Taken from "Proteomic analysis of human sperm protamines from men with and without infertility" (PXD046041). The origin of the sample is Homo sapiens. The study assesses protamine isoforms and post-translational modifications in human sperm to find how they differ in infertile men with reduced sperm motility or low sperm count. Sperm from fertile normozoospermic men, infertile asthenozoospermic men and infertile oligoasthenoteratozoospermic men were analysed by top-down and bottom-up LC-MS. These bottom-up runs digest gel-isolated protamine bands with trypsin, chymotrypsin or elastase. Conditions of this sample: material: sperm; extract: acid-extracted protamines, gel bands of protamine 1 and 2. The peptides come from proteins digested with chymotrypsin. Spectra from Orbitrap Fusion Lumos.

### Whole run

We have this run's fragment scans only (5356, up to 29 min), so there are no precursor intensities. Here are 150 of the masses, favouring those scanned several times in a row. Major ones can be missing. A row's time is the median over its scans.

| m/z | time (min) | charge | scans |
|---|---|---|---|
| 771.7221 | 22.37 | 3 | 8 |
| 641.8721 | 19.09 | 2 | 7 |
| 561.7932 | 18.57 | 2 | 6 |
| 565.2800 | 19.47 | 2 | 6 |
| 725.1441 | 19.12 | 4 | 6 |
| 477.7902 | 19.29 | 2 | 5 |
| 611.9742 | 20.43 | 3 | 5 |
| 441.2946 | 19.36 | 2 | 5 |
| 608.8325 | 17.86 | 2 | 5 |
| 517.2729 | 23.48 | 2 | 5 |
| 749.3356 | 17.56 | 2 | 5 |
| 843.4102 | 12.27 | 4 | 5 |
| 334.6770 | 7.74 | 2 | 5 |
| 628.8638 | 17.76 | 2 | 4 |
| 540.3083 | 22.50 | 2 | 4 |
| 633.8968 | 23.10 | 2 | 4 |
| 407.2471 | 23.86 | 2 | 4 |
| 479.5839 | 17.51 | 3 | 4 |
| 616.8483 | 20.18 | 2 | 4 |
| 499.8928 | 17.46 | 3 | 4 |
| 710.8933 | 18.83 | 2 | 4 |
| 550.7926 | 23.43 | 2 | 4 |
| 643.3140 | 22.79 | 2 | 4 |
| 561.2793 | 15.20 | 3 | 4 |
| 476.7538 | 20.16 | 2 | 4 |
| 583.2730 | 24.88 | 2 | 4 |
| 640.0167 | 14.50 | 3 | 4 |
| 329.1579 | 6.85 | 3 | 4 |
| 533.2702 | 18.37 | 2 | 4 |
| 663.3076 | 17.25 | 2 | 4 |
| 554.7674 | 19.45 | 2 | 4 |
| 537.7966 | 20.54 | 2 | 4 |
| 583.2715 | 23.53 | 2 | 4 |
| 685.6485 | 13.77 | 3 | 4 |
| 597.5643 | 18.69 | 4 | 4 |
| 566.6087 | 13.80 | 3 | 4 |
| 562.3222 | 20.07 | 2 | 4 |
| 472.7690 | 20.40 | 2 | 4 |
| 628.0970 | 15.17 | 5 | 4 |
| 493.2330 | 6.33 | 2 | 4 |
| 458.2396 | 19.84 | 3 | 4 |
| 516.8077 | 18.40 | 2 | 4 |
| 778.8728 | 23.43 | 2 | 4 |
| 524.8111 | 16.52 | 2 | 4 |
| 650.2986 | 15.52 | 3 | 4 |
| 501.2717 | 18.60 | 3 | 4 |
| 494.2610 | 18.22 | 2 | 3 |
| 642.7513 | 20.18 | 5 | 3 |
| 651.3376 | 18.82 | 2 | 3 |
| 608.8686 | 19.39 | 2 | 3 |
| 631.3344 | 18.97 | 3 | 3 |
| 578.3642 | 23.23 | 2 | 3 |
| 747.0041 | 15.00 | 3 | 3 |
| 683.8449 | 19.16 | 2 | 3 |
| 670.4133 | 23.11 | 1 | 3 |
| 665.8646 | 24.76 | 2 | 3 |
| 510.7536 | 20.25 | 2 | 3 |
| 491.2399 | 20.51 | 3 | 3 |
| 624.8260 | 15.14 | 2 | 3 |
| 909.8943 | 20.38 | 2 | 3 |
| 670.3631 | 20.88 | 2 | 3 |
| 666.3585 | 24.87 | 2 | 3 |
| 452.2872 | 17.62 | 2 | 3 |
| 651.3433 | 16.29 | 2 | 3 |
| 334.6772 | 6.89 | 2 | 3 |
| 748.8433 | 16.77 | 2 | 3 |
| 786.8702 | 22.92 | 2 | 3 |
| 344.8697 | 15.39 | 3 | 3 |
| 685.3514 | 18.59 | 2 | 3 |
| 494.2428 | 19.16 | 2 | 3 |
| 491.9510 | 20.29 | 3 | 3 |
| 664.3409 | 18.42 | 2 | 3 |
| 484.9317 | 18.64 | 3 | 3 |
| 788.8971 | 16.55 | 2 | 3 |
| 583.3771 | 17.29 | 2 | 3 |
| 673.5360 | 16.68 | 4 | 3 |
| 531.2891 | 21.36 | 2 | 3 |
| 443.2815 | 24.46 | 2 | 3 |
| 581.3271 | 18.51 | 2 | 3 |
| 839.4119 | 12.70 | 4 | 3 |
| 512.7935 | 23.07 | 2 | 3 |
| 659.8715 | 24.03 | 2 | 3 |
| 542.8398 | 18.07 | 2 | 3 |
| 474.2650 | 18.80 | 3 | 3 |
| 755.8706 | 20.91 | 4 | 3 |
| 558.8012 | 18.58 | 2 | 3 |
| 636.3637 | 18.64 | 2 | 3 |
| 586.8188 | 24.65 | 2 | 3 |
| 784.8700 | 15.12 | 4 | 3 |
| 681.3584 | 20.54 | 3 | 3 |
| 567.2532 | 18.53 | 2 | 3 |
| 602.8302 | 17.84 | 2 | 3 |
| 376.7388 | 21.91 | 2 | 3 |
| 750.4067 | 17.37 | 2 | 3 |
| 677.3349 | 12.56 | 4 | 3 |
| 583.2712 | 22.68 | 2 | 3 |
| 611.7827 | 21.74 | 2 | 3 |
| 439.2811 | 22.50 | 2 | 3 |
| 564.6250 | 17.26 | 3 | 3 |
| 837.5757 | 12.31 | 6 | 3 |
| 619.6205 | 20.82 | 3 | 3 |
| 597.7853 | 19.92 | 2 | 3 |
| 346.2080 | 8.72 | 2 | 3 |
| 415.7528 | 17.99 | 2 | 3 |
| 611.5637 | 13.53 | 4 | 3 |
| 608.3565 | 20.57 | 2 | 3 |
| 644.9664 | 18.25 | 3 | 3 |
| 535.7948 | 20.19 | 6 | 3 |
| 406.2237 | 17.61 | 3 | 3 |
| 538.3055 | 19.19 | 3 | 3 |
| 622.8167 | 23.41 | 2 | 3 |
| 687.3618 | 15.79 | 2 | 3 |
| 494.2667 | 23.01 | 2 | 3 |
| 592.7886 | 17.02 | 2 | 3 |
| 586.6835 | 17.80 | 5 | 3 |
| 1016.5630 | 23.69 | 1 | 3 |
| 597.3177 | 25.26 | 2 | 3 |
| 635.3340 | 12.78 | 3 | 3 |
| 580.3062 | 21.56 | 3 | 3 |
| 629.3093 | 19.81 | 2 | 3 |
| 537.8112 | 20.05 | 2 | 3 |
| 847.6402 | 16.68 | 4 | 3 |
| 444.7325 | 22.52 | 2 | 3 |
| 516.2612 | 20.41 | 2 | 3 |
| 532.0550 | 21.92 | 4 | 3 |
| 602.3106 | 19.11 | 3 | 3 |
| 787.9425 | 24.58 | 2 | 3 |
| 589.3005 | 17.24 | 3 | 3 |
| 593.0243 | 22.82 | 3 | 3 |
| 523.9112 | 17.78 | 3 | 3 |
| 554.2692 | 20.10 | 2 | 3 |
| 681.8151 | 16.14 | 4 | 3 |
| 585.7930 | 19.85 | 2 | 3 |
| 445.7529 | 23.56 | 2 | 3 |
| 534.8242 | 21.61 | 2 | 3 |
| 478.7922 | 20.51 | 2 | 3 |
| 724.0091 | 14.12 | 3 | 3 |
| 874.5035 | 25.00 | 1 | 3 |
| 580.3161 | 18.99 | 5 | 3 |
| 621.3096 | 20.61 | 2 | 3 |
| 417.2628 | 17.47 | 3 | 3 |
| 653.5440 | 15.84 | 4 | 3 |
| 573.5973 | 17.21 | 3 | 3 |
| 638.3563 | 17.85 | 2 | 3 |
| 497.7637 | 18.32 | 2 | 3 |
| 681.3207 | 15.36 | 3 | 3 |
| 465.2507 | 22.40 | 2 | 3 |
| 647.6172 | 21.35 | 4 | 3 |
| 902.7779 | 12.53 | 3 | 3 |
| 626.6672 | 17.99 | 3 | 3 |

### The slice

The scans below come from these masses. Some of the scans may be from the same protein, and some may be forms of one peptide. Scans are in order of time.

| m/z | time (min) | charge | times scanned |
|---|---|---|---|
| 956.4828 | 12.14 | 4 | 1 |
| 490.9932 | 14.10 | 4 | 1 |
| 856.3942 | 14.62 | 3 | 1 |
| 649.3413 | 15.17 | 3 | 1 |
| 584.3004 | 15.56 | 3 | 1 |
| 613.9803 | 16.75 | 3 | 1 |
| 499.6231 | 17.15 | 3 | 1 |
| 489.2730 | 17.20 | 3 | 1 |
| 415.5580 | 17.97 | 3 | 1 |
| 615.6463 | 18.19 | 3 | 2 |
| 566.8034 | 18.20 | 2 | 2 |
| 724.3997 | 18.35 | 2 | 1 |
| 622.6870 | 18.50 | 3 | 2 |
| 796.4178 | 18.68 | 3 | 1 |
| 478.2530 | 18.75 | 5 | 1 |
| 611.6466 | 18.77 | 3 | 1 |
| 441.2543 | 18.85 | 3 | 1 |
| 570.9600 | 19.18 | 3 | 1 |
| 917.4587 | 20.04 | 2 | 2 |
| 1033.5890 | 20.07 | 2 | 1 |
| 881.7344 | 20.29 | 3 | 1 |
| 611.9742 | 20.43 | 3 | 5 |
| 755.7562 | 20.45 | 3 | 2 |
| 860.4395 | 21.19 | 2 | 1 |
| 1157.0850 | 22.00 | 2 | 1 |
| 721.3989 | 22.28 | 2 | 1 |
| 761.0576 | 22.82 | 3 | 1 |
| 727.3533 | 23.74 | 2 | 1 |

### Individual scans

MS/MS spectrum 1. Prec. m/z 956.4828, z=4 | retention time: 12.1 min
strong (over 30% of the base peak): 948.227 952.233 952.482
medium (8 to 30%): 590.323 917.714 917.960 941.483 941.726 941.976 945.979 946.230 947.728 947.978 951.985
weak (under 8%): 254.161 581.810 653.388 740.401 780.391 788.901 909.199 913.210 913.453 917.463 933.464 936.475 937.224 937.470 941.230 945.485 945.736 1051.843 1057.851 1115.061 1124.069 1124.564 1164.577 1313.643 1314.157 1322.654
Putative peptide: RPRPRQQPTTEGGDGETKPSQGPADGSRPEPQRPR 60%
Source protein: Y-box-binding protein 2 (YBX2, Q9Y2T7), if the peptide is right
Marked peaks:
- 254.161: b_2
- 581.810: y_10-NH3 2+
- 590.323: y_10 2+
- 653.388: y_5
- 780.391: b_14-NH3 2+
- 788.901: b_14 2+
- 917.463: y_34 4+
- 917.714: y_34 4+ 13C
- 917.960: y_34 4+ 13C2
- 951.985: p-H2O 4+
- 952.233: p-NH3 4+
- 952.482: p-NH3 4+ 13C
- 1115.061: y_21-H2O 2+
- 1124.069: y_21 2+
- 1124.564: y_21 2+ 13C
- 1313.643: b_25-H2O 2+
- 1314.157: b_25-NH3 2+
- 1322.654: b_25 2+

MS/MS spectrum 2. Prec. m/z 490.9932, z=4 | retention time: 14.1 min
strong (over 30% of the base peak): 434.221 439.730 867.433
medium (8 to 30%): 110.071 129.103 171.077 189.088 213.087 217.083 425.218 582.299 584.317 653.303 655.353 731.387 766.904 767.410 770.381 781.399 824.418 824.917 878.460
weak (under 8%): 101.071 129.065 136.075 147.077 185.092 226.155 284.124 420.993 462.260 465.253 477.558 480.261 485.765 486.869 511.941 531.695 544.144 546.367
Putative peptide: TDPDAPSRKDPKYREW 90%
Source protein: Phosphatidylethanolamine-binding protein 1 (PEBP1, P30086)
Marked peaks:
- 136.075: Imm-Y
- 185.092: int PS
- 189.088: a_2
- 213.087: int DP
- 217.083: b_2
- 226.155: int PK
- 284.124: int PDA
- 439.730: y_6 2+
- 582.299: y_14 3+
- 584.317: int PSRKD
- 653.303: y_4
- 731.387: y_11 2+
- 766.904: y_12 2+
- 767.410: y_12 2+ 13C
- 781.399: y_5
- 824.418: y_13 2+
- 824.917: y_13 2+ 13C
- 878.460: y_6

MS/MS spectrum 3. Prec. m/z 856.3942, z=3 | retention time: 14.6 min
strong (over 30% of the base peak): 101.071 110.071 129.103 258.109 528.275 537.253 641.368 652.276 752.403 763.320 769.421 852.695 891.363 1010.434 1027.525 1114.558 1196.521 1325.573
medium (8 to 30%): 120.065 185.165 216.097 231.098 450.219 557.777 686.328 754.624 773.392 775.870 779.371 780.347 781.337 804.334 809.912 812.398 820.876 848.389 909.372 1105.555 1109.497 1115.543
Putative peptide: KVDNALQSGNSQESVTEQDSKDST 99%
Source protein: Immunoglobulin kappa constant (IGKC, P01834) (or a close relative)
Marked peaks:
- 101.071: Imm-Q
- 120.065: y_1
- 216.097: int QS
- 231.098: int TE
- 258.109: int QE
- 450.219: y_4
- 528.275: b_5
- 537.253: y_5
- 557.777: b_11 2+
- 641.368: b_6
- 652.276: y_6
- 686.328: b_13 2+
- 752.403: b_7-NH3
- 763.320: y_7-NH3
- 769.421: b_7
- 779.371: b_15 2+
- 780.347: y_7
- 891.363: y_8-H2O
- 909.372: y_8
- 1010.434: y_9
- 1027.525: b_10
- 1109.497: y_10
- 1114.558: b_11
- 1196.521: y_11
- 1325.573: y_12

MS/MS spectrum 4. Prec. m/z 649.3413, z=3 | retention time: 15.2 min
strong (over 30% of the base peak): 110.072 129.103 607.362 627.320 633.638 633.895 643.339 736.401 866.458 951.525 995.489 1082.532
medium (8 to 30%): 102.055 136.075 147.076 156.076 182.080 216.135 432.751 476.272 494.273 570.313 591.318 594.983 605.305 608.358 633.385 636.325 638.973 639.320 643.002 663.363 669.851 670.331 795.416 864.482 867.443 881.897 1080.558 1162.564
Putative peptide: SAPRSGAPAAESKEIVRGY 99%
Source protein: 14 kDa phosphohistidine phosphatase (PHPT1, Q9NRX4)
Marked peaks:
- 102.055: Imm-E
- 136.075: Imm-Y
- 182.080: y_1
- 216.135: int SK
- 432.751: y_7 2+
- 476.272: y_8 2+
- 494.273: y_4
- 607.362: y_5
- 627.320: b_7
- 643.339: p-H2O 3+
- 670.331: b_14 2+
- 736.401: y_6
- 795.416: b_9
- 864.482: y_7
- 866.458: b_10
- 951.525: y_8
- 995.489: b_11
- 1080.558: y_9
- 1082.532: b_12

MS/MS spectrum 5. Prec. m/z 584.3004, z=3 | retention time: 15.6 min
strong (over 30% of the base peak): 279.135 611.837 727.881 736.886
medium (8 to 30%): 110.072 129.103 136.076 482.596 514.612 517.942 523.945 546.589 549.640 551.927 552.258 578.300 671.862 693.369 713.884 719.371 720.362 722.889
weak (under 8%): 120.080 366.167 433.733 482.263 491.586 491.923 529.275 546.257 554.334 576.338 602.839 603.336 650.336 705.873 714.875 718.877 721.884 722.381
Putative peptide: QRQRPAEIKDYSPY 90%
Source protein: Keratin, type I cytoskeletal 14 (KRT14, P02533) (or a close relative), a common contaminant
Marked peaks:
- 136.076: Imm-Y
- 279.135: y_2
- 366.167: y_3
- 433.733: b_7 2+
- 578.300: p-H2O 3+
- 602.839: b_10-H2O 2+
- 603.336: b_10-H2O 2+ 13C
- 611.837: b_10 2+
- 693.369: b_11 2+
- 727.881: b_12-H2O 2+
- 736.886: b_12 2+

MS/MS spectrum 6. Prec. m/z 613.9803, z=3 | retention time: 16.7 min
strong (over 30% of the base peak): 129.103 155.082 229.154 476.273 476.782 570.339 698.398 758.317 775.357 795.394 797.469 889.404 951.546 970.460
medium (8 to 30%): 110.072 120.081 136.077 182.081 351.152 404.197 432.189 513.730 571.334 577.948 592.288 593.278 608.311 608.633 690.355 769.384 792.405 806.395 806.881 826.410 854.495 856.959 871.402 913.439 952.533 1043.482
Putative peptide: TSRDDSLNPGVQGRQPL 90%
Source protein: TP53-target gene 5 protein (TP53TG5, Q9Y2B4)
Marked peaks:
- 155.082: int PG
- 229.154: y_2
- 476.273: y_9 2+
- 513.730: b_10-NH3 2+
- 570.339: y_5
- 608.311: p-NH3 3+
- 698.398: y_6
- 775.357: b_7
- 797.469: y_7
- 806.395: b_15 2+
- 854.495: y_8
- 871.402: b_8-H2O
- 889.404: b_8
- 951.546: y_9
- 1043.482: b_10

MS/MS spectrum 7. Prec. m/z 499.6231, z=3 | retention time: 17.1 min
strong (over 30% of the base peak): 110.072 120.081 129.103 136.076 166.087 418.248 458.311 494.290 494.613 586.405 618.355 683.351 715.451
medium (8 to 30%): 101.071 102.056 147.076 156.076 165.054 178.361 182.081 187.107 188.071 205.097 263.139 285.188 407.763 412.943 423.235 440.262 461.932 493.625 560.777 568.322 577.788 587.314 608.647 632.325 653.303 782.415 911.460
Putative peptide: RVPSAGDVEKARVL 90%
Source protein: Mitochondrial import receptor subunit TOM34 (TOMM34, Q15785)
Marked peaks:
- 102.056: Imm-E
- 285.188: y_5-NH3 2+
- 407.763: y_7 2+
- 423.235: b_4-NH3
- 440.262: b_4
- 458.311: y_4
- 493.625: p-H2O 3+
- 568.322: b_6
- 586.405: y_5
- 683.351: b_7
- 715.451: y_6
- 782.415: b_8
- 911.460: b_9

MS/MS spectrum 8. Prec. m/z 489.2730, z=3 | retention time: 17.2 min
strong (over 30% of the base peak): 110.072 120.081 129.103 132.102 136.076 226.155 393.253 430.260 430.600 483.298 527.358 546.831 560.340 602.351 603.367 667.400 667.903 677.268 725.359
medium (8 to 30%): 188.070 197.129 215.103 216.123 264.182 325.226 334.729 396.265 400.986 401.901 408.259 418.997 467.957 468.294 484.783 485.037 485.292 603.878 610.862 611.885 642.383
Putative peptide: AKGQGPGEVDPKVAL 90%
Source protein: NADH dehydrogenase [ubiquinone] 1 beta subcomplex subunit 7 (NDUFB7, P17568)
Marked peaks:
- 132.102: y_1
- 264.182: y_5 2+
- 527.358: y_5
- 642.383: y_6
- 725.359: b_8

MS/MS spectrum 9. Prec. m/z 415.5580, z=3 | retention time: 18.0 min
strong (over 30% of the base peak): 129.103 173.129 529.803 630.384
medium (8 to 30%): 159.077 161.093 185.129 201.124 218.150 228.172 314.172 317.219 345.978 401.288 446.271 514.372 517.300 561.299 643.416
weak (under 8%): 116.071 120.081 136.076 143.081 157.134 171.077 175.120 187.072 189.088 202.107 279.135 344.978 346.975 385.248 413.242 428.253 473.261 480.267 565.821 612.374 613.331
Putative peptide: DAVRELDGRTL 90%
Source protein: Serine/arginine-rich splicing factor 3 (SRSF3, P84103)
Marked peaks:
- 159.077: a_2
- 187.072: b_2
- 446.271: y_4
- 480.267: y_8 2+
- 529.803: y_9 2+
- 561.299: y_5

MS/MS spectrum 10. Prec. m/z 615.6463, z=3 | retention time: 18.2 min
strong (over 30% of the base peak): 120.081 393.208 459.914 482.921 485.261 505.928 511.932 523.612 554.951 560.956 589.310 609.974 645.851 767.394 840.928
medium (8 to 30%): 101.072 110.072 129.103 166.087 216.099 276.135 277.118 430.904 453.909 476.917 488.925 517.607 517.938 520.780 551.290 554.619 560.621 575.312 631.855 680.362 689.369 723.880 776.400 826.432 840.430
Putative peptide: RRLLEGEDAHLSSSQF 90%
Source protein: Keratin, type I cytoskeletal 14 (KRT14, P02533) (or a close relative), a common contaminant
Marked peaks:
- 101.072: Imm-Q
- 110.072: Imm-H
- 120.081: Imm-F
- 166.087: y_1
- 216.099: int SQ
- 276.135: y_2-H2O
- 277.118: y_2-NH3
- 485.261: b_8 2+
- 520.780: b_9 2+
- 589.310: b_10 2+
- 609.974: p-NH3 3+
- 645.851: b_11 2+
- 680.362: b_12-H2O 2+
- 689.369: b_12 2+
- 723.880: b_13-H2O 2+
- 767.394: b_14-H2O 2+
- 776.400: b_14 2+
- 840.430: b_15 2+
- 840.928: b_15 2+ 13C

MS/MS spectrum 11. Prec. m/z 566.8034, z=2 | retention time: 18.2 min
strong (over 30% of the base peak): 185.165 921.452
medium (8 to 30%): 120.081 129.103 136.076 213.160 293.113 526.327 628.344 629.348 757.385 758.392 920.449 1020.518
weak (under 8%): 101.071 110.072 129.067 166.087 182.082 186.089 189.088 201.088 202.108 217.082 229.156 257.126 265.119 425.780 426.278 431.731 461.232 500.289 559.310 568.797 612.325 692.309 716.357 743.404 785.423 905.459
Putative peptide: LVYEQDRPL 99%
Source protein: Phosphatidylethanolamine-binding protein 1 (PEBP1, P30086)
Marked peaks:
- 101.071: Imm-Q
- 136.076: Imm-Y
- 185.165: a_2
- 213.160: b_2
- 229.156: y_2
- 500.289: y_4
- 628.344: y_5
- 757.385: y_6
- 920.449: y_7

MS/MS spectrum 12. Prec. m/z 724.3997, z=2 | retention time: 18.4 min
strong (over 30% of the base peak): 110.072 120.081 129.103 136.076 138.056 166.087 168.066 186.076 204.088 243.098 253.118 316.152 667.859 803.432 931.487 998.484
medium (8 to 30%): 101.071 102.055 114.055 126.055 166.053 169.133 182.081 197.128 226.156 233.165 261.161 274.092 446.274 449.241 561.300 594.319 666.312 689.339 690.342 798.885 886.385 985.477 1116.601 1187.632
Putative peptide: IFAGKQLEDGRTL 99%
Source protein: Ubiquitin-ribosomal protein eL40 fusion protein (UBA52, P62987) (or a close relative)
Marked peaks:
- 101.071: Imm-Q
- 102.055: Imm-E
- 120.081: Imm-F
- 233.165: a_2
- 261.161: b_2
- 446.274: y_4
- 561.300: y_5
- 594.319: y_11 2+
- 667.859: y_12 2+
- 690.342: y_6
- 803.432: y_7
- 931.487: y_8
- 1116.601: y_10
- 1187.632: y_11

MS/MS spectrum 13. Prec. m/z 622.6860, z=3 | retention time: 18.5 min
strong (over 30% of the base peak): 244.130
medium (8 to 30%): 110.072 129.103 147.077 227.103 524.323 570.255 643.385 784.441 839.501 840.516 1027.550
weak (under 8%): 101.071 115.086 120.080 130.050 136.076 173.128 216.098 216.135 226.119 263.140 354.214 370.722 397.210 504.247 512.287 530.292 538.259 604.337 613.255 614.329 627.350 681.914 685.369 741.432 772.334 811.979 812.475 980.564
Putative peptide: SQSKVLPVPQKAVPYPQ 99%
Source protein: Beta-casein (CSN2, P02666, Bos taurus), a common contaminant
Marked peaks:
- 101.071: Imm-Q
- 130.050: y_1-NH3
- 136.076: Imm-Y
- 147.077: y_1
- 216.098: b_2
- 216.135: int SK
- 226.119: y_2-H2O
- 227.103: y_2-NH3
- 244.130: y_2
- 354.214: int PQK
- 370.722: b_7 2+
- 504.247: y_4
- 512.287: b_5-H2O
- 524.323: int PQKAV
- 530.292: b_5
- 643.385: b_6
- 681.914: b_13 2+
- 811.979: b_15 2+
- 812.475: b_15 2+ 13C
- 839.501: b_8
- 1027.550: y_9

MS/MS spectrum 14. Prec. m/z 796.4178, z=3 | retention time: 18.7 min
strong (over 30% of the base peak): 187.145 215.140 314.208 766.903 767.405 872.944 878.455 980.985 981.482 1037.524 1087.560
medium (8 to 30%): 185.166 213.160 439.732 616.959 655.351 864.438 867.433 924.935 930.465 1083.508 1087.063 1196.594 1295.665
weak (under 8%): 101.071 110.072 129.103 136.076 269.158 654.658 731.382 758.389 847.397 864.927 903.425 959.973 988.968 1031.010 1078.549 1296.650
Against scan 2, the neutral mass is about 426.29 Da heavier. Recurring here: scan 2's y_6, y_6 2+, y_11 2+ and y_12 2+.
Putative peptide: TLVLTDPDAPSRKDPKYREW 90%
Source protein: Phosphatidylethanolamine-binding protein 1 (PEBP1, P30086)
Marked peaks:
- 136.076: Imm-Y
- 185.166: int LV-CO
- 187.145: a_2
- 213.160: int LV
- 215.140: b_2
- 314.208: b_3
- 439.732: y_6 2+
- 731.382: y_11 2+
- 758.389: y_12-NH3 2+
- 766.903: y_12 2+
- 767.405: y_12 2+ 13C
- 864.438: y_14-NH3 2+
- 872.944: y_14 2+
- 878.455: y_6
- 930.465: y_15 2+
- 980.985: y_16 2+
- 981.482: y_16 2+ 13C
- 1037.524: y_17 2+
- 1078.549: y_18-NH3 2+
- 1087.063: y_18 2+
- 1087.560: y_18 2+ 13C

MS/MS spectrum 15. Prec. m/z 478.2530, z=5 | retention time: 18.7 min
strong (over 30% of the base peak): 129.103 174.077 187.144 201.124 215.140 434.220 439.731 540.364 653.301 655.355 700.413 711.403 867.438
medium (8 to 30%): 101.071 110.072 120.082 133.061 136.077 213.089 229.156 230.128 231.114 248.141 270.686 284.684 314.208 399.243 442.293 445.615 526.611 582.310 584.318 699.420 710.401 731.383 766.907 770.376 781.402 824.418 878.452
Same neutral mass as scan 14, at another charge and at about the same time. Recurring here: that scan's b_2, b_3, y_6, y_6 2+, y_11 2+ and y_12 2+.
Putative peptide: TLVLTDPDAPSRKDPKYREW 90%
Source protein: Phosphatidylethanolamine-binding protein 1 (PEBP1, P30086)
Marked peaks:
- 136.077: Imm-Y
- 187.144: a_2
- 215.140: b_2
- 314.208: b_3
- 439.731: y_6 2+
- 584.318: int PSRKD
- 653.301: y_4
- 731.383: y_11 2+
- 766.907: y_12 2+
- 781.402: y_5
- 824.418: y_13 2+
- 878.452: y_6

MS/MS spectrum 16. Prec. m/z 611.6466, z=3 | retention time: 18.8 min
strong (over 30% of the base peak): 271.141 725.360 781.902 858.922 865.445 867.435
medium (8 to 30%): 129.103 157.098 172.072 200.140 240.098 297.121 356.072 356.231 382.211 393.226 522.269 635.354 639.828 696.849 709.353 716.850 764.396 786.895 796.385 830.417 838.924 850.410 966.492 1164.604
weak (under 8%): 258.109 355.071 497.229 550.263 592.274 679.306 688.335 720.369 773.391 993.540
Putative peptide: VGNLGNNGNKTELERAF 99%
Source protein: Serine/arginine-rich splicing factor 3 (SRSF3, P84103)
Marked peaks:
- 129.103: a_2
- 157.098: b_2
- 172.072: int GN
- 271.141: b_3
- 393.226: y_3
- 522.269: y_4
- 635.354: y_5
- 639.828: y_11 2+
- 688.335: y_12-NH3 2+
- 696.849: y_12 2+
- 716.850: y_13-NH3 2+
- 725.360: y_13 2+
- 764.396: y_6
- 773.391: y_14-NH3 2+
- 781.902: y_14 2+
- 830.417: y_15-NH3 2+
- 838.924: y_15 2+
- 858.922: y_16-NH3 2+
- 865.445: y_7
- 867.435: y_16 2+
- 993.540: y_8
- 1164.604: y_10

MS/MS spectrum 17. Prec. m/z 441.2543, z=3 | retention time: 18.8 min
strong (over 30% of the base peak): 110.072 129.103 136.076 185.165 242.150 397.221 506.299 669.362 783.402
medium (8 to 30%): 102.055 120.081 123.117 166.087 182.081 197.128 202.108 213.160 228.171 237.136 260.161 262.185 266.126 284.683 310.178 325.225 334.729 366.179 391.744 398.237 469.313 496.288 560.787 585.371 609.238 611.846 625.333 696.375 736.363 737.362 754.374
Putative peptide: VKLQVEEVHQL 99%
Source protein: Diablo IAP-binding mitochondrial protein (DIABLO, Q9NR28)
Marked peaks:
- 102.055: Imm-E
- 110.072: Imm-H
- 228.171: b_2
- 242.150: y_2-H2O
- 260.161: y_2
- 366.179: int EVH
- 397.221: y_3
- 469.313: b_4
- 496.288: y_4
- 611.846: y_10 2+
- 625.333: y_5
- 736.363: y_6-H2O
- 754.374: y_6

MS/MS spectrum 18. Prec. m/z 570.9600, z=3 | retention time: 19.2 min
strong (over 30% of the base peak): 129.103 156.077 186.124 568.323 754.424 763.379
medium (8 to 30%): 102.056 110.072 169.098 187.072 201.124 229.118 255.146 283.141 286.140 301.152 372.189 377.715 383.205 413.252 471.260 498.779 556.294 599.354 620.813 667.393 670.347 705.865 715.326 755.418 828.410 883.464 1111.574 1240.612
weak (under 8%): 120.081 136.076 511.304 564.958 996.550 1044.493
Putative peptide: GKDAVEDLESVGKGAVH 99%
Source protein: Dermcidin (DCD, P81605), a common contaminant
Marked peaks:
- 102.056: Imm-E
- 110.072: Imm-H
- 156.077: y_1
- 169.098: b_2-NH3
- 186.124: b_2
- 187.072: int DA
- 201.124: int VE-CO
- 229.118: int VE
- 255.146: y_2
- 283.141: b_3-H2O
- 286.140: int DAV
- 301.152: b_3
- 372.189: b_4
- 377.715: y_8 2+
- 383.205: y_4
- 471.260: b_5
- 498.779: y_10 2+
- 511.304: y_5
- 556.294: y_11 2+
- 564.958: p-H2O 3+
- 568.323: y_6
- 620.813: y_12 2+
- 667.393: y_7
- 670.347: y_13 2+
- 705.865: y_14 2+
- 715.326: b_7
- 754.424: y_8
- 763.379: y_15 2+
- 828.410: b_8
- 883.464: y_9
- 996.550: y_10
- 1044.493: b_10
- 1111.574: y_11
- 1240.612: y_12

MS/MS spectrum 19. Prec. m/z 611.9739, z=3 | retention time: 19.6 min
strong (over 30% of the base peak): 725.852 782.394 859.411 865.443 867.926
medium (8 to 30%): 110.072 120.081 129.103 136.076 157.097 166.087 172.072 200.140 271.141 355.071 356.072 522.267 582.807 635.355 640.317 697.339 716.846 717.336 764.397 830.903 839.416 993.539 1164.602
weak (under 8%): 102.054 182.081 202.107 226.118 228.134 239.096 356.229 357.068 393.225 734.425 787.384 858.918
Compared with scan 16, this peptide measures about 0.98 Da heavier. Shared peaks include that scan's b_3, y_3, y_4, y_5, y_6, y_7, y_8 and y_10. Moved by the same mass, divided by the ion's charge: scan 16's y_11 2+ to 640.317, y_12 2+ to 697.339, y_13 2+ to 725.852, y_14 2+ to 782.394, y_15 2+ to 839.416.
Putative peptide: VGNLGNN(+0.98)GNKTELERAF 98%
Source protein: Serine/arginine-rich splicing factor 3 (SRSF3, P84103)
Marked peaks:
- 102.054: Imm-E
- 120.081: Imm-F
- 129.103: a_2
- 157.097: b_2
- 166.087: y_1
- 172.072: int GN
- 200.140: int NL-CO
- 228.134: int NL
- 271.141: b_3
- 393.225: y_3
- 522.267: y_4
- 582.807: y_10 2+
- 635.355: y_5
- 640.317: y_11 2+
- 697.339: y_12 2+
- 716.846: y_13-H2O 2+
- 717.336: y_13-NH3 2+
- 725.852: y_13 2+
- 764.397: y_6
- 782.394: y_14 2+
- 830.903: y_15-NH3 2+
- 839.416: y_15 2+
- 858.918: y_16-H2O 2+
- 859.411: y_16-NH3 2+
- 865.443: y_7
- 867.926: y_16 2+
- 993.539: y_8
- 1164.602: y_10

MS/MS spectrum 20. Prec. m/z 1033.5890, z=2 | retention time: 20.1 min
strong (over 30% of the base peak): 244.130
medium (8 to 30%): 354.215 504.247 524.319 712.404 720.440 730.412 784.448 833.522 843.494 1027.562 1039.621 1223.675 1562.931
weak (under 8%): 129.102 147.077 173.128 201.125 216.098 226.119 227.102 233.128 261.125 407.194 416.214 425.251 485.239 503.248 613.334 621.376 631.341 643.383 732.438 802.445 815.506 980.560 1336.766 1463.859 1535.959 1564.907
Against scan 13, the neutral mass is about 200.13 Da heavier. Recurring here: scan 13's y_1, y_2, y_4 and y_9. Moved by the same mass: scan 13's b_5 to 730.412 (b_7 here), b_6 to 843.494 (b_8 here), b_8 to 1039.621 (b_10 here).
Putative peptide: SLSQSKVLPVPQKAVPYPQ 99%
Source protein: Beta-casein (CSN2, P02666, Bos taurus), a common contaminant
Marked peaks:
- 147.077: y_1
- 173.128: a_2
- 201.125: b_2
- 216.098: int SQ
- 226.119: y_2-H2O
- 227.102: y_2-NH3
- 233.128: int PY-CO
- 244.130: y_2
- 261.125: int PY
- 354.215: int PQK
- 407.194: y_3
- 416.214: b_4
- 425.251: int PQKA
- 485.239: b_5-H2O
- 503.248: b_5
- 504.247: y_4
- 524.319: int PQKAV
- 613.334: b_6-H2O
- 621.376: int PVPQKA
- 631.341: b_6
- 712.404: b_7-H2O
- 730.412: b_7
- 732.438: b_14 2+
- 802.445: y_7
- 815.506: a_8
- 843.494: b_8
- 1027.562: y_9
- 1039.621: b_10
- 1223.675: y_11
- 1336.766: y_12
- 1463.859: b_14
- 1562.931: b_15

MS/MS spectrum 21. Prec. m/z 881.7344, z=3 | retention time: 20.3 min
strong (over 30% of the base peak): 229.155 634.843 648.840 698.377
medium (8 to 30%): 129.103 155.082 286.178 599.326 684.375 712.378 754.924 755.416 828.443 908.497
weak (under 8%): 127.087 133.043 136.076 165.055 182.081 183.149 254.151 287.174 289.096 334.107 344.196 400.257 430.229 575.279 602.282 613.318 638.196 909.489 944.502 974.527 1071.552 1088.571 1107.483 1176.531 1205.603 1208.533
Putative peptide: GTKIKDAM(+15.99)IC(+57.02)AGASGVSSC(+57.02)MGDSGGPL 90%
Source protein: Chymotrypsinogen A (P00766, Bos taurus), a common contaminant
Marked peaks:
- 133.043: Imm-C(cam)
- 229.155: y_2
- 286.178: y_3
- 287.174: b_3
- 289.096: int C(+57.02)AG
- 334.107: int DAM(+15.99)
- 400.257: b_4
- 430.229: y_5
- 602.282: y_7
- 974.527: b_9
- 1107.483: b_22 2+
- 1205.603: b_11

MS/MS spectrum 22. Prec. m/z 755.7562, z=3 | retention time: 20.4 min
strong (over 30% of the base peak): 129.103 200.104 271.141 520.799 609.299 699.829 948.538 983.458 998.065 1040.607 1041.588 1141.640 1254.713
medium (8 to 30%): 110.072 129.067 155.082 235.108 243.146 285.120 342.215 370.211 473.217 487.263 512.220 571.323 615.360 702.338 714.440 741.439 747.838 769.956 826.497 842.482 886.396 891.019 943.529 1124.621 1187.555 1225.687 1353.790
Putative peptide: AGAAVDELGKVLTPTQVKNRPT 99%
Source protein: Phosphatidylethanolamine-binding protein 1 (PEBP1, P30086)
Marked peaks:
- 129.067: b_2
- 200.104: b_3
- 243.146: a_4
- 271.141: b_4
- 342.215: a_5
- 370.211: b_5
- 487.263: y_4
- 520.799: y_9 2+
- 571.323: y_10 2+
- 615.360: y_5
- 741.439: y_13 2+
- 769.956: y_14 2+
- 826.497: y_15 2+
- 842.482: y_7
- 891.019: y_16 2+
- 943.529: y_8
- 948.538: y_17 2+
- 998.065: y_18 2+
- 1124.621: b_12
- 1141.640: y_10
- 1225.687: b_13
- 1254.713: y_11
- 1353.790: y_12

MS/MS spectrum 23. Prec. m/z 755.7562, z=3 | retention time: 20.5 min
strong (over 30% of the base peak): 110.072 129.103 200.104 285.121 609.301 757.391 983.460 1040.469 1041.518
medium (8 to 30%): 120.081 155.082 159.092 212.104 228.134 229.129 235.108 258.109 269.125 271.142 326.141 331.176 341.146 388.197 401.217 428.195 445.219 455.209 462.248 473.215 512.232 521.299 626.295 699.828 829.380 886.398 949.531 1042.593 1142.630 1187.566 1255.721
Putative peptide: no confident match

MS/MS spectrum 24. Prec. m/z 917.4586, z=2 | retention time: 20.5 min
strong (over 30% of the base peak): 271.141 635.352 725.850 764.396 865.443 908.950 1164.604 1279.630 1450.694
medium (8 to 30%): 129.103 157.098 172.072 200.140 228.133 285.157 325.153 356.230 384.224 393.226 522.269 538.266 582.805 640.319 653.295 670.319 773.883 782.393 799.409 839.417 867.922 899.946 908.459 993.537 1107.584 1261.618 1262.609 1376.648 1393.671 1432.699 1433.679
Same neutral mass as scan 19, in a different charge state. The peaks in common include that scan's y_8, y_10, y_10 2+, y_11 2+, y_13 2+, y_14 2+, y_15 2+ and y_16 2+.
Putative peptide: VGNLGNN(+0.98)GNKTELERAF 99%
Source protein: Serine/arginine-rich splicing factor 3 (SRSF3, P84103)
Marked peaks:
- 129.103: a_2
- 157.098: b_2
- 172.072: int GN
- 200.140: int NL-CO
- 228.133: int NL
- 271.141: b_3
- 285.157: int GNL
- 356.230: a_4
- 384.224: b_4
- 393.226: y_3
- 522.269: y_4
- 538.266: b_6-NH3
- 582.805: y_10 2+
- 635.352: y_5
- 640.319: y_11 2+
- 653.295: b_7-NH3
- 670.319: b_7
- 725.850: y_13 2+
- 764.396: y_6
- 773.883: y_14-NH3 2+
- 782.393: y_14 2+
- 799.409: b_15 2+
- 839.417: y_15 2+
- 865.443: y_7
- 867.922: y_16 2+
- 908.459: p-H2O 2+
- 908.950: p-NH3 2+
- 993.537: y_8
- 1107.584: y_9
- 1164.604: y_10
- 1261.618: y_11-H2O
- 1262.609: y_11-NH3
- 1279.630: y_11
- 1376.648: y_12-NH3
- 1393.671: y_12
- 1433.679: y_13-NH3
- 1450.694: y_13

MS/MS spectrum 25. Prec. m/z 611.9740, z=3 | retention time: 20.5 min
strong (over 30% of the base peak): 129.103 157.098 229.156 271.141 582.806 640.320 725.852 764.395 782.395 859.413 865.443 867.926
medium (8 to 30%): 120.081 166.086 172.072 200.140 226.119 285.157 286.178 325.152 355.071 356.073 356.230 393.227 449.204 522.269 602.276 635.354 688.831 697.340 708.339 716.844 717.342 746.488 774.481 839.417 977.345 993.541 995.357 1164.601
Same precursor as scan 19. The peaks in common include scan 19's y_10, y_10 2+, y_11 2+, y_12 2+, y_13 2+, y_14 2+, y_15 2+ and y_16 2+.
Putative peptide: VGNLGNN(+0.98)GNKTELERAF 98%
Source protein: Serine/arginine-rich splicing factor 3 (SRSF3, P84103)
Marked peaks:
- 120.081: Imm-F
- 129.103: a_2
- 157.098: b_2
- 166.086: y_1
- 172.072: int GN
- 271.141: b_3
- 285.157: int GNL
- 393.227: y_3
- 522.269: y_4
- 582.806: y_10 2+
- 635.354: y_5
- 640.320: y_11 2+
- 688.831: y_12-NH3 2+
- 697.340: y_12 2+
- 716.844: y_13-H2O 2+
- 717.342: y_13-NH3 2+
- 725.852: y_13 2+
- 764.395: y_6
- 782.395: y_14 2+
- 839.417: y_15 2+
- 859.413: y_16-NH3 2+
- 865.443: y_7
- 867.926: y_16 2+
- 993.541: y_8
- 1164.601: y_10

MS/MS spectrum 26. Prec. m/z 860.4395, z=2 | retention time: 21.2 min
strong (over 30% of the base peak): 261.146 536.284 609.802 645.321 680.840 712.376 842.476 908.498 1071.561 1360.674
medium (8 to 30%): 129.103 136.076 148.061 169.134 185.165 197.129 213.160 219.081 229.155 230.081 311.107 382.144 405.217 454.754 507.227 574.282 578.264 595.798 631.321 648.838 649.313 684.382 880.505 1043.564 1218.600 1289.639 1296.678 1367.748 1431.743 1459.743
Putative peptide: AERVGAGAPVYM(+15.99)AAVLE 99%
Source protein: Histone H2A type 2-A (H2AC18, Q6FI13) (or a close relative)
Marked peaks:
- 136.076: Imm-Y
- 148.061: y_1
- 169.134: int PV-CO
- 185.165: int VL-CO
- 197.129: int PV
- 213.160: int VL
- 219.081: int M(+15.99)A
- 261.146: y_2
- 311.107: int YM(+15.99)
- 382.144: int YM(+15.99)A
- 405.217: b_9 2+
- 454.754: b_10 2+
- 507.227: int PVYM(+15.99)
- 536.284: b_11 2+
- 578.264: int PVYM(+15.99)A
- 609.802: b_12 2+
- 645.321: b_13 2+
- 680.840: b_14 2+
- 684.382: a_8
- 712.376: b_8
- 880.505: a_10
- 908.498: b_10
- 1043.564: a_11
- 1071.561: b_11
- 1218.600: b_12
- 1289.639: b_13
- 1296.678: b_14-CH4SO
- 1360.674: b_14
- 1431.743: a_15
- 1459.743: b_15

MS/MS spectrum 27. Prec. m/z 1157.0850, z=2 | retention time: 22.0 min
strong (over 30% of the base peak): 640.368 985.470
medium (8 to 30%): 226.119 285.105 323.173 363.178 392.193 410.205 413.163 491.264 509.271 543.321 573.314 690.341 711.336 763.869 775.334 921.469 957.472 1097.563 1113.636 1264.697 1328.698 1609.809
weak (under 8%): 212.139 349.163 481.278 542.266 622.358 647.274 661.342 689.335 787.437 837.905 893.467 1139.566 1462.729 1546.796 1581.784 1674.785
Putative peptide: M(+15.99)HQPHQPLPPTVM(+15.99)FPPQSVL 90%
Source protein: Beta-casein (CSN2, P02666, Bos taurus), a common contaminant
Marked peaks:
- 226.119: int QP
- 285.105: b_2
- 323.173: int PPQ
- 349.163: b_3-CH4SO
- 363.178: int HQP
- 410.205: int PPQS
- 413.163: b_3
- 509.271: int PPQSV
- 542.266: int PPTVM(+15.99)
- 543.321: y_5
- 573.314: int PHQPL
- 622.358: y_6-H2O
- 640.368: y_6
- 647.274: b_5
- 689.335: int PPTVM(+15.99)F
- 711.336: b_6-CH4SO
- 763.869: b_13 2+
- 775.334: b_6
- 787.437: y_7
- 893.467: y_16-H2O 2+
- 921.469: b_8-CH4SO
- 957.472: a_8
- 985.470: b_8
- 1264.697: y_12-CH4SO
- 1328.698: y_12
- 1462.729: b_13-CH4SO
- 1609.809: b_14-CH4SO

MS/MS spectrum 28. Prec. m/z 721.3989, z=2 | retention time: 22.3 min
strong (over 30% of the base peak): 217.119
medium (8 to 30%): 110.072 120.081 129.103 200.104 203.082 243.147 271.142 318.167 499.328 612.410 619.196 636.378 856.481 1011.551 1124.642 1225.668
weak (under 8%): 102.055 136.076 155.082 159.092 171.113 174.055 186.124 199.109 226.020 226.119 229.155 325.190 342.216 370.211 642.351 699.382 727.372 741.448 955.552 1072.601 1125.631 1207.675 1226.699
Relative to scan 22, the neutral mass is about 823.46 Da lighter. Shared peaks include scan 22's b_3, b_4, b_5 and b_12.
Putative peptide: AGAAVDELGKVLTPT 99%
Source protein: Phosphatidylethanolamine-binding protein 1 (PEBP1, P30086)
Marked peaks:
- 102.055: y_1-H2O
- 171.113: int AV
- 186.124: int GK
- 199.109: y_2-H2O
- 200.104: b_3
- 217.119: y_2
- 243.147: a_4
- 271.142: b_4
- 318.167: y_3
- 342.216: a_5
- 370.211: b_5
- 727.372: b_8
- 1011.551: b_11
- 1072.601: y_10
- 1124.642: b_12
- 1207.675: b_13-H2O

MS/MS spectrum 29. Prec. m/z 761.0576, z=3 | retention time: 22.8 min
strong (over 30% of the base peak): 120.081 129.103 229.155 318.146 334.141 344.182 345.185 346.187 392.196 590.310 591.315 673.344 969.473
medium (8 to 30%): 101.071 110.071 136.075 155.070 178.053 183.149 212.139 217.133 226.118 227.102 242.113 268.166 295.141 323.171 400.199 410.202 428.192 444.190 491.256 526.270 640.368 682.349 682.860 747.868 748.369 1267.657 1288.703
Putative peptide: MHQPHQPLPPTVMFPPQSVL 60%
Source protein: Beta-casein (CSN2, P02666, Bos taurus), a common contaminant, if the peptide is right
Marked peaks:
- 101.071: Imm-Q
- 110.071: Imm-H
- 120.081: Imm-F
- 640.368: y_6
- 673.344: b_12-H2O 2+
- 682.349: b_12 2+
- 747.868: b_13 2+
- 748.369: b_13 2+ 13C
- 969.473: b_8

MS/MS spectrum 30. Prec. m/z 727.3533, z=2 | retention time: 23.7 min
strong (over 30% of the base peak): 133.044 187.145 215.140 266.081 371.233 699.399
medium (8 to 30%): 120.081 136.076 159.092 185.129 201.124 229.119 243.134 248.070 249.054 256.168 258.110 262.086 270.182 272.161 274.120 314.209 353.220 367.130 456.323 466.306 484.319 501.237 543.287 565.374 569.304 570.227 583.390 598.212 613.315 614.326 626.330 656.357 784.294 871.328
Putative peptide: TLVGIVSWGSSTC(+57.02)S 99%
Source protein: Chymotrypsinogen A (P00766, Bos taurus), a common contaminant
Marked peaks:
- 133.044: Imm-C(cam)
- 159.092: Imm-W
- 187.145: a_2
- 215.140: b_2
- 248.070: y_2-H2O
- 262.086: int TC(+57.02)
- 266.081: y_2
- 270.182: int LVG
- 274.120: int SW
- 314.209: b_3
- 353.220: b_4-H2O
- 367.130: y_3
- 371.233: b_4
- 456.323: a_5
- 466.306: b_5-H2O
- 484.319: b_5
- 565.374: b_6-H2O
- 583.390: b_6
- 598.212: y_6
- 784.294: y_7
- 871.328: y_8

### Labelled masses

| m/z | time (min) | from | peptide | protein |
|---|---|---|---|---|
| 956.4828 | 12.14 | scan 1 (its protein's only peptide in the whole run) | RPRPRQQPTTEGGDGETKPSQGPADGSRPEPQRPR (uncertain) | YBX2, if the peptide is right (rests on one peptide) |
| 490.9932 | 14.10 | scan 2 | TDPDAPSRKDPKYREW | PEBP1 |
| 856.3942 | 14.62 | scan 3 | KVDNALQSGNSQESVTEQDSKDST | IGKC (or a close relative) |
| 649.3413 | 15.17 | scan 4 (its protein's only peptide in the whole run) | SAPRSGAPAAESKEIVRGY | PHPT1 (rests on one peptide) |
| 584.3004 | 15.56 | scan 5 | QRQRPAEIKDYSPY | KRT14 (or a close relative), a contaminant |
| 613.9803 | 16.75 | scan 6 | TSRDDSLNPGVQGRQPL | TP53TG5 |
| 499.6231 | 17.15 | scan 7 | RVPSAGDVEKARVL | TOMM34 |
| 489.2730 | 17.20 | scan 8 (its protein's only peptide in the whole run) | AKGQGPGEVDPKVAL | NDUFB7 (rests on one peptide) |
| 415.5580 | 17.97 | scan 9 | DAVRELDGRTL | SRSF3 |
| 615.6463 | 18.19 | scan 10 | RRLLEGEDAHLSSSQF | KRT14 (or a close relative), a contaminant |
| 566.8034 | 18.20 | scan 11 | LVYEQDRPL | PEBP1 |
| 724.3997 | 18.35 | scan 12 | IFAGKQLEDGRTL | UBA52 (or a close relative) |
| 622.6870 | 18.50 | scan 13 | SQSKVLPVPQKAVPYPQ | CSN2 of Bos taurus, a contaminant |
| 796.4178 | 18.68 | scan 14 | TLVLTDPDAPSRKDPKYREW | PEBP1 |
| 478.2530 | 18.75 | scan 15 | TLVLTDPDAPSRKDPKYREW | PEBP1 |
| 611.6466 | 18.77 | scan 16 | VGNLGNNGNKTELERAF | SRSF3 |
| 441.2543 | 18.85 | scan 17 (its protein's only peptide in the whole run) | VKLQVEEVHQL | DIABLO (rests on one peptide) |
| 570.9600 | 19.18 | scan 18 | GKDAVEDLESVGKGAVH | DCD, a contaminant |
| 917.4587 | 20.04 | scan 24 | VGNLGNN(+0.98)GNKTELERAF | SRSF3 |
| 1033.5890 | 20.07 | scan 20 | SLSQSKVLPVPQKAVPYPQ | CSN2 of Bos taurus, a contaminant |
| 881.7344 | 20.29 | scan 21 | GTKIKDAM(+15.99)IC(+57.02)AGASGVSSC(+57.02)MGDSGGPL | Chymotrypsinogen A (P00766) of Bos taurus, a contaminant |
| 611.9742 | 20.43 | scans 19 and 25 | VGNLGNN(+0.98)GNKTELERAF | SRSF3 |
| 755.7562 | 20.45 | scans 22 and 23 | AGAAVDELGKVLTPTQVKNRPT | PEBP1 |
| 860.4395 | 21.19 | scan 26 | AERVGAGAPVYM(+15.99)AAVLE | H2AC18 (or a close relative) |
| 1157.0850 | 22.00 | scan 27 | M(+15.99)HQPHQPLPPTVM(+15.99)FPPQSVL | CSN2 of Bos taurus, a contaminant |
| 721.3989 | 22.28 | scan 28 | AGAAVDELGKVLTPT | PEBP1 |
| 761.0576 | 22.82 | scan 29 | MHQPHQPLPPTVMFPPQSVL (uncertain) | CSN2 of Bos taurus, a contaminant, if the peptide is right |
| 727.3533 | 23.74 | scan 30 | TLVGIVSWGSSTC(+57.02)S | Chymotrypsinogen A (P00766) of Bos taurus, a contaminant |

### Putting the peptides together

- Scans 2, 11, 14, 15, 22 and 28: 5 peptides of Phosphatidylethanolamine-binding protein 1 (PEBP1, P30086). These scans cover residues 30-51, 65-84 and 123-131 of its 187 residues.
- Scans 5 and 10: 2 peptides of Keratin, type I cytoskeletal 14 (KRT14, P02533), a common contaminant. These scans cover residues 152-165 and 416-431 of its 472 residues.
- Scans 9, 16, 19, 24 and 25: 2 peptides of Serine/arginine-rich splicing factor 3 (SRSF3, P84103). These scans cover residues 14-30 and 61-71 of its 164 residues.
- Scans 13, 20 and 27: 3 peptides of Beta-casein (CSN2, P02666, Bos taurus), a common contaminant. These scans cover residues 159-197 of its 224 residues. Scan 29 may belong here too.
- Scans 21 and 30: 2 peptides of Chymotrypsinogen A (P00766, Bos taurus), a common contaminant. These scans cover residues 173-199 and 208-221 of its 245 residues.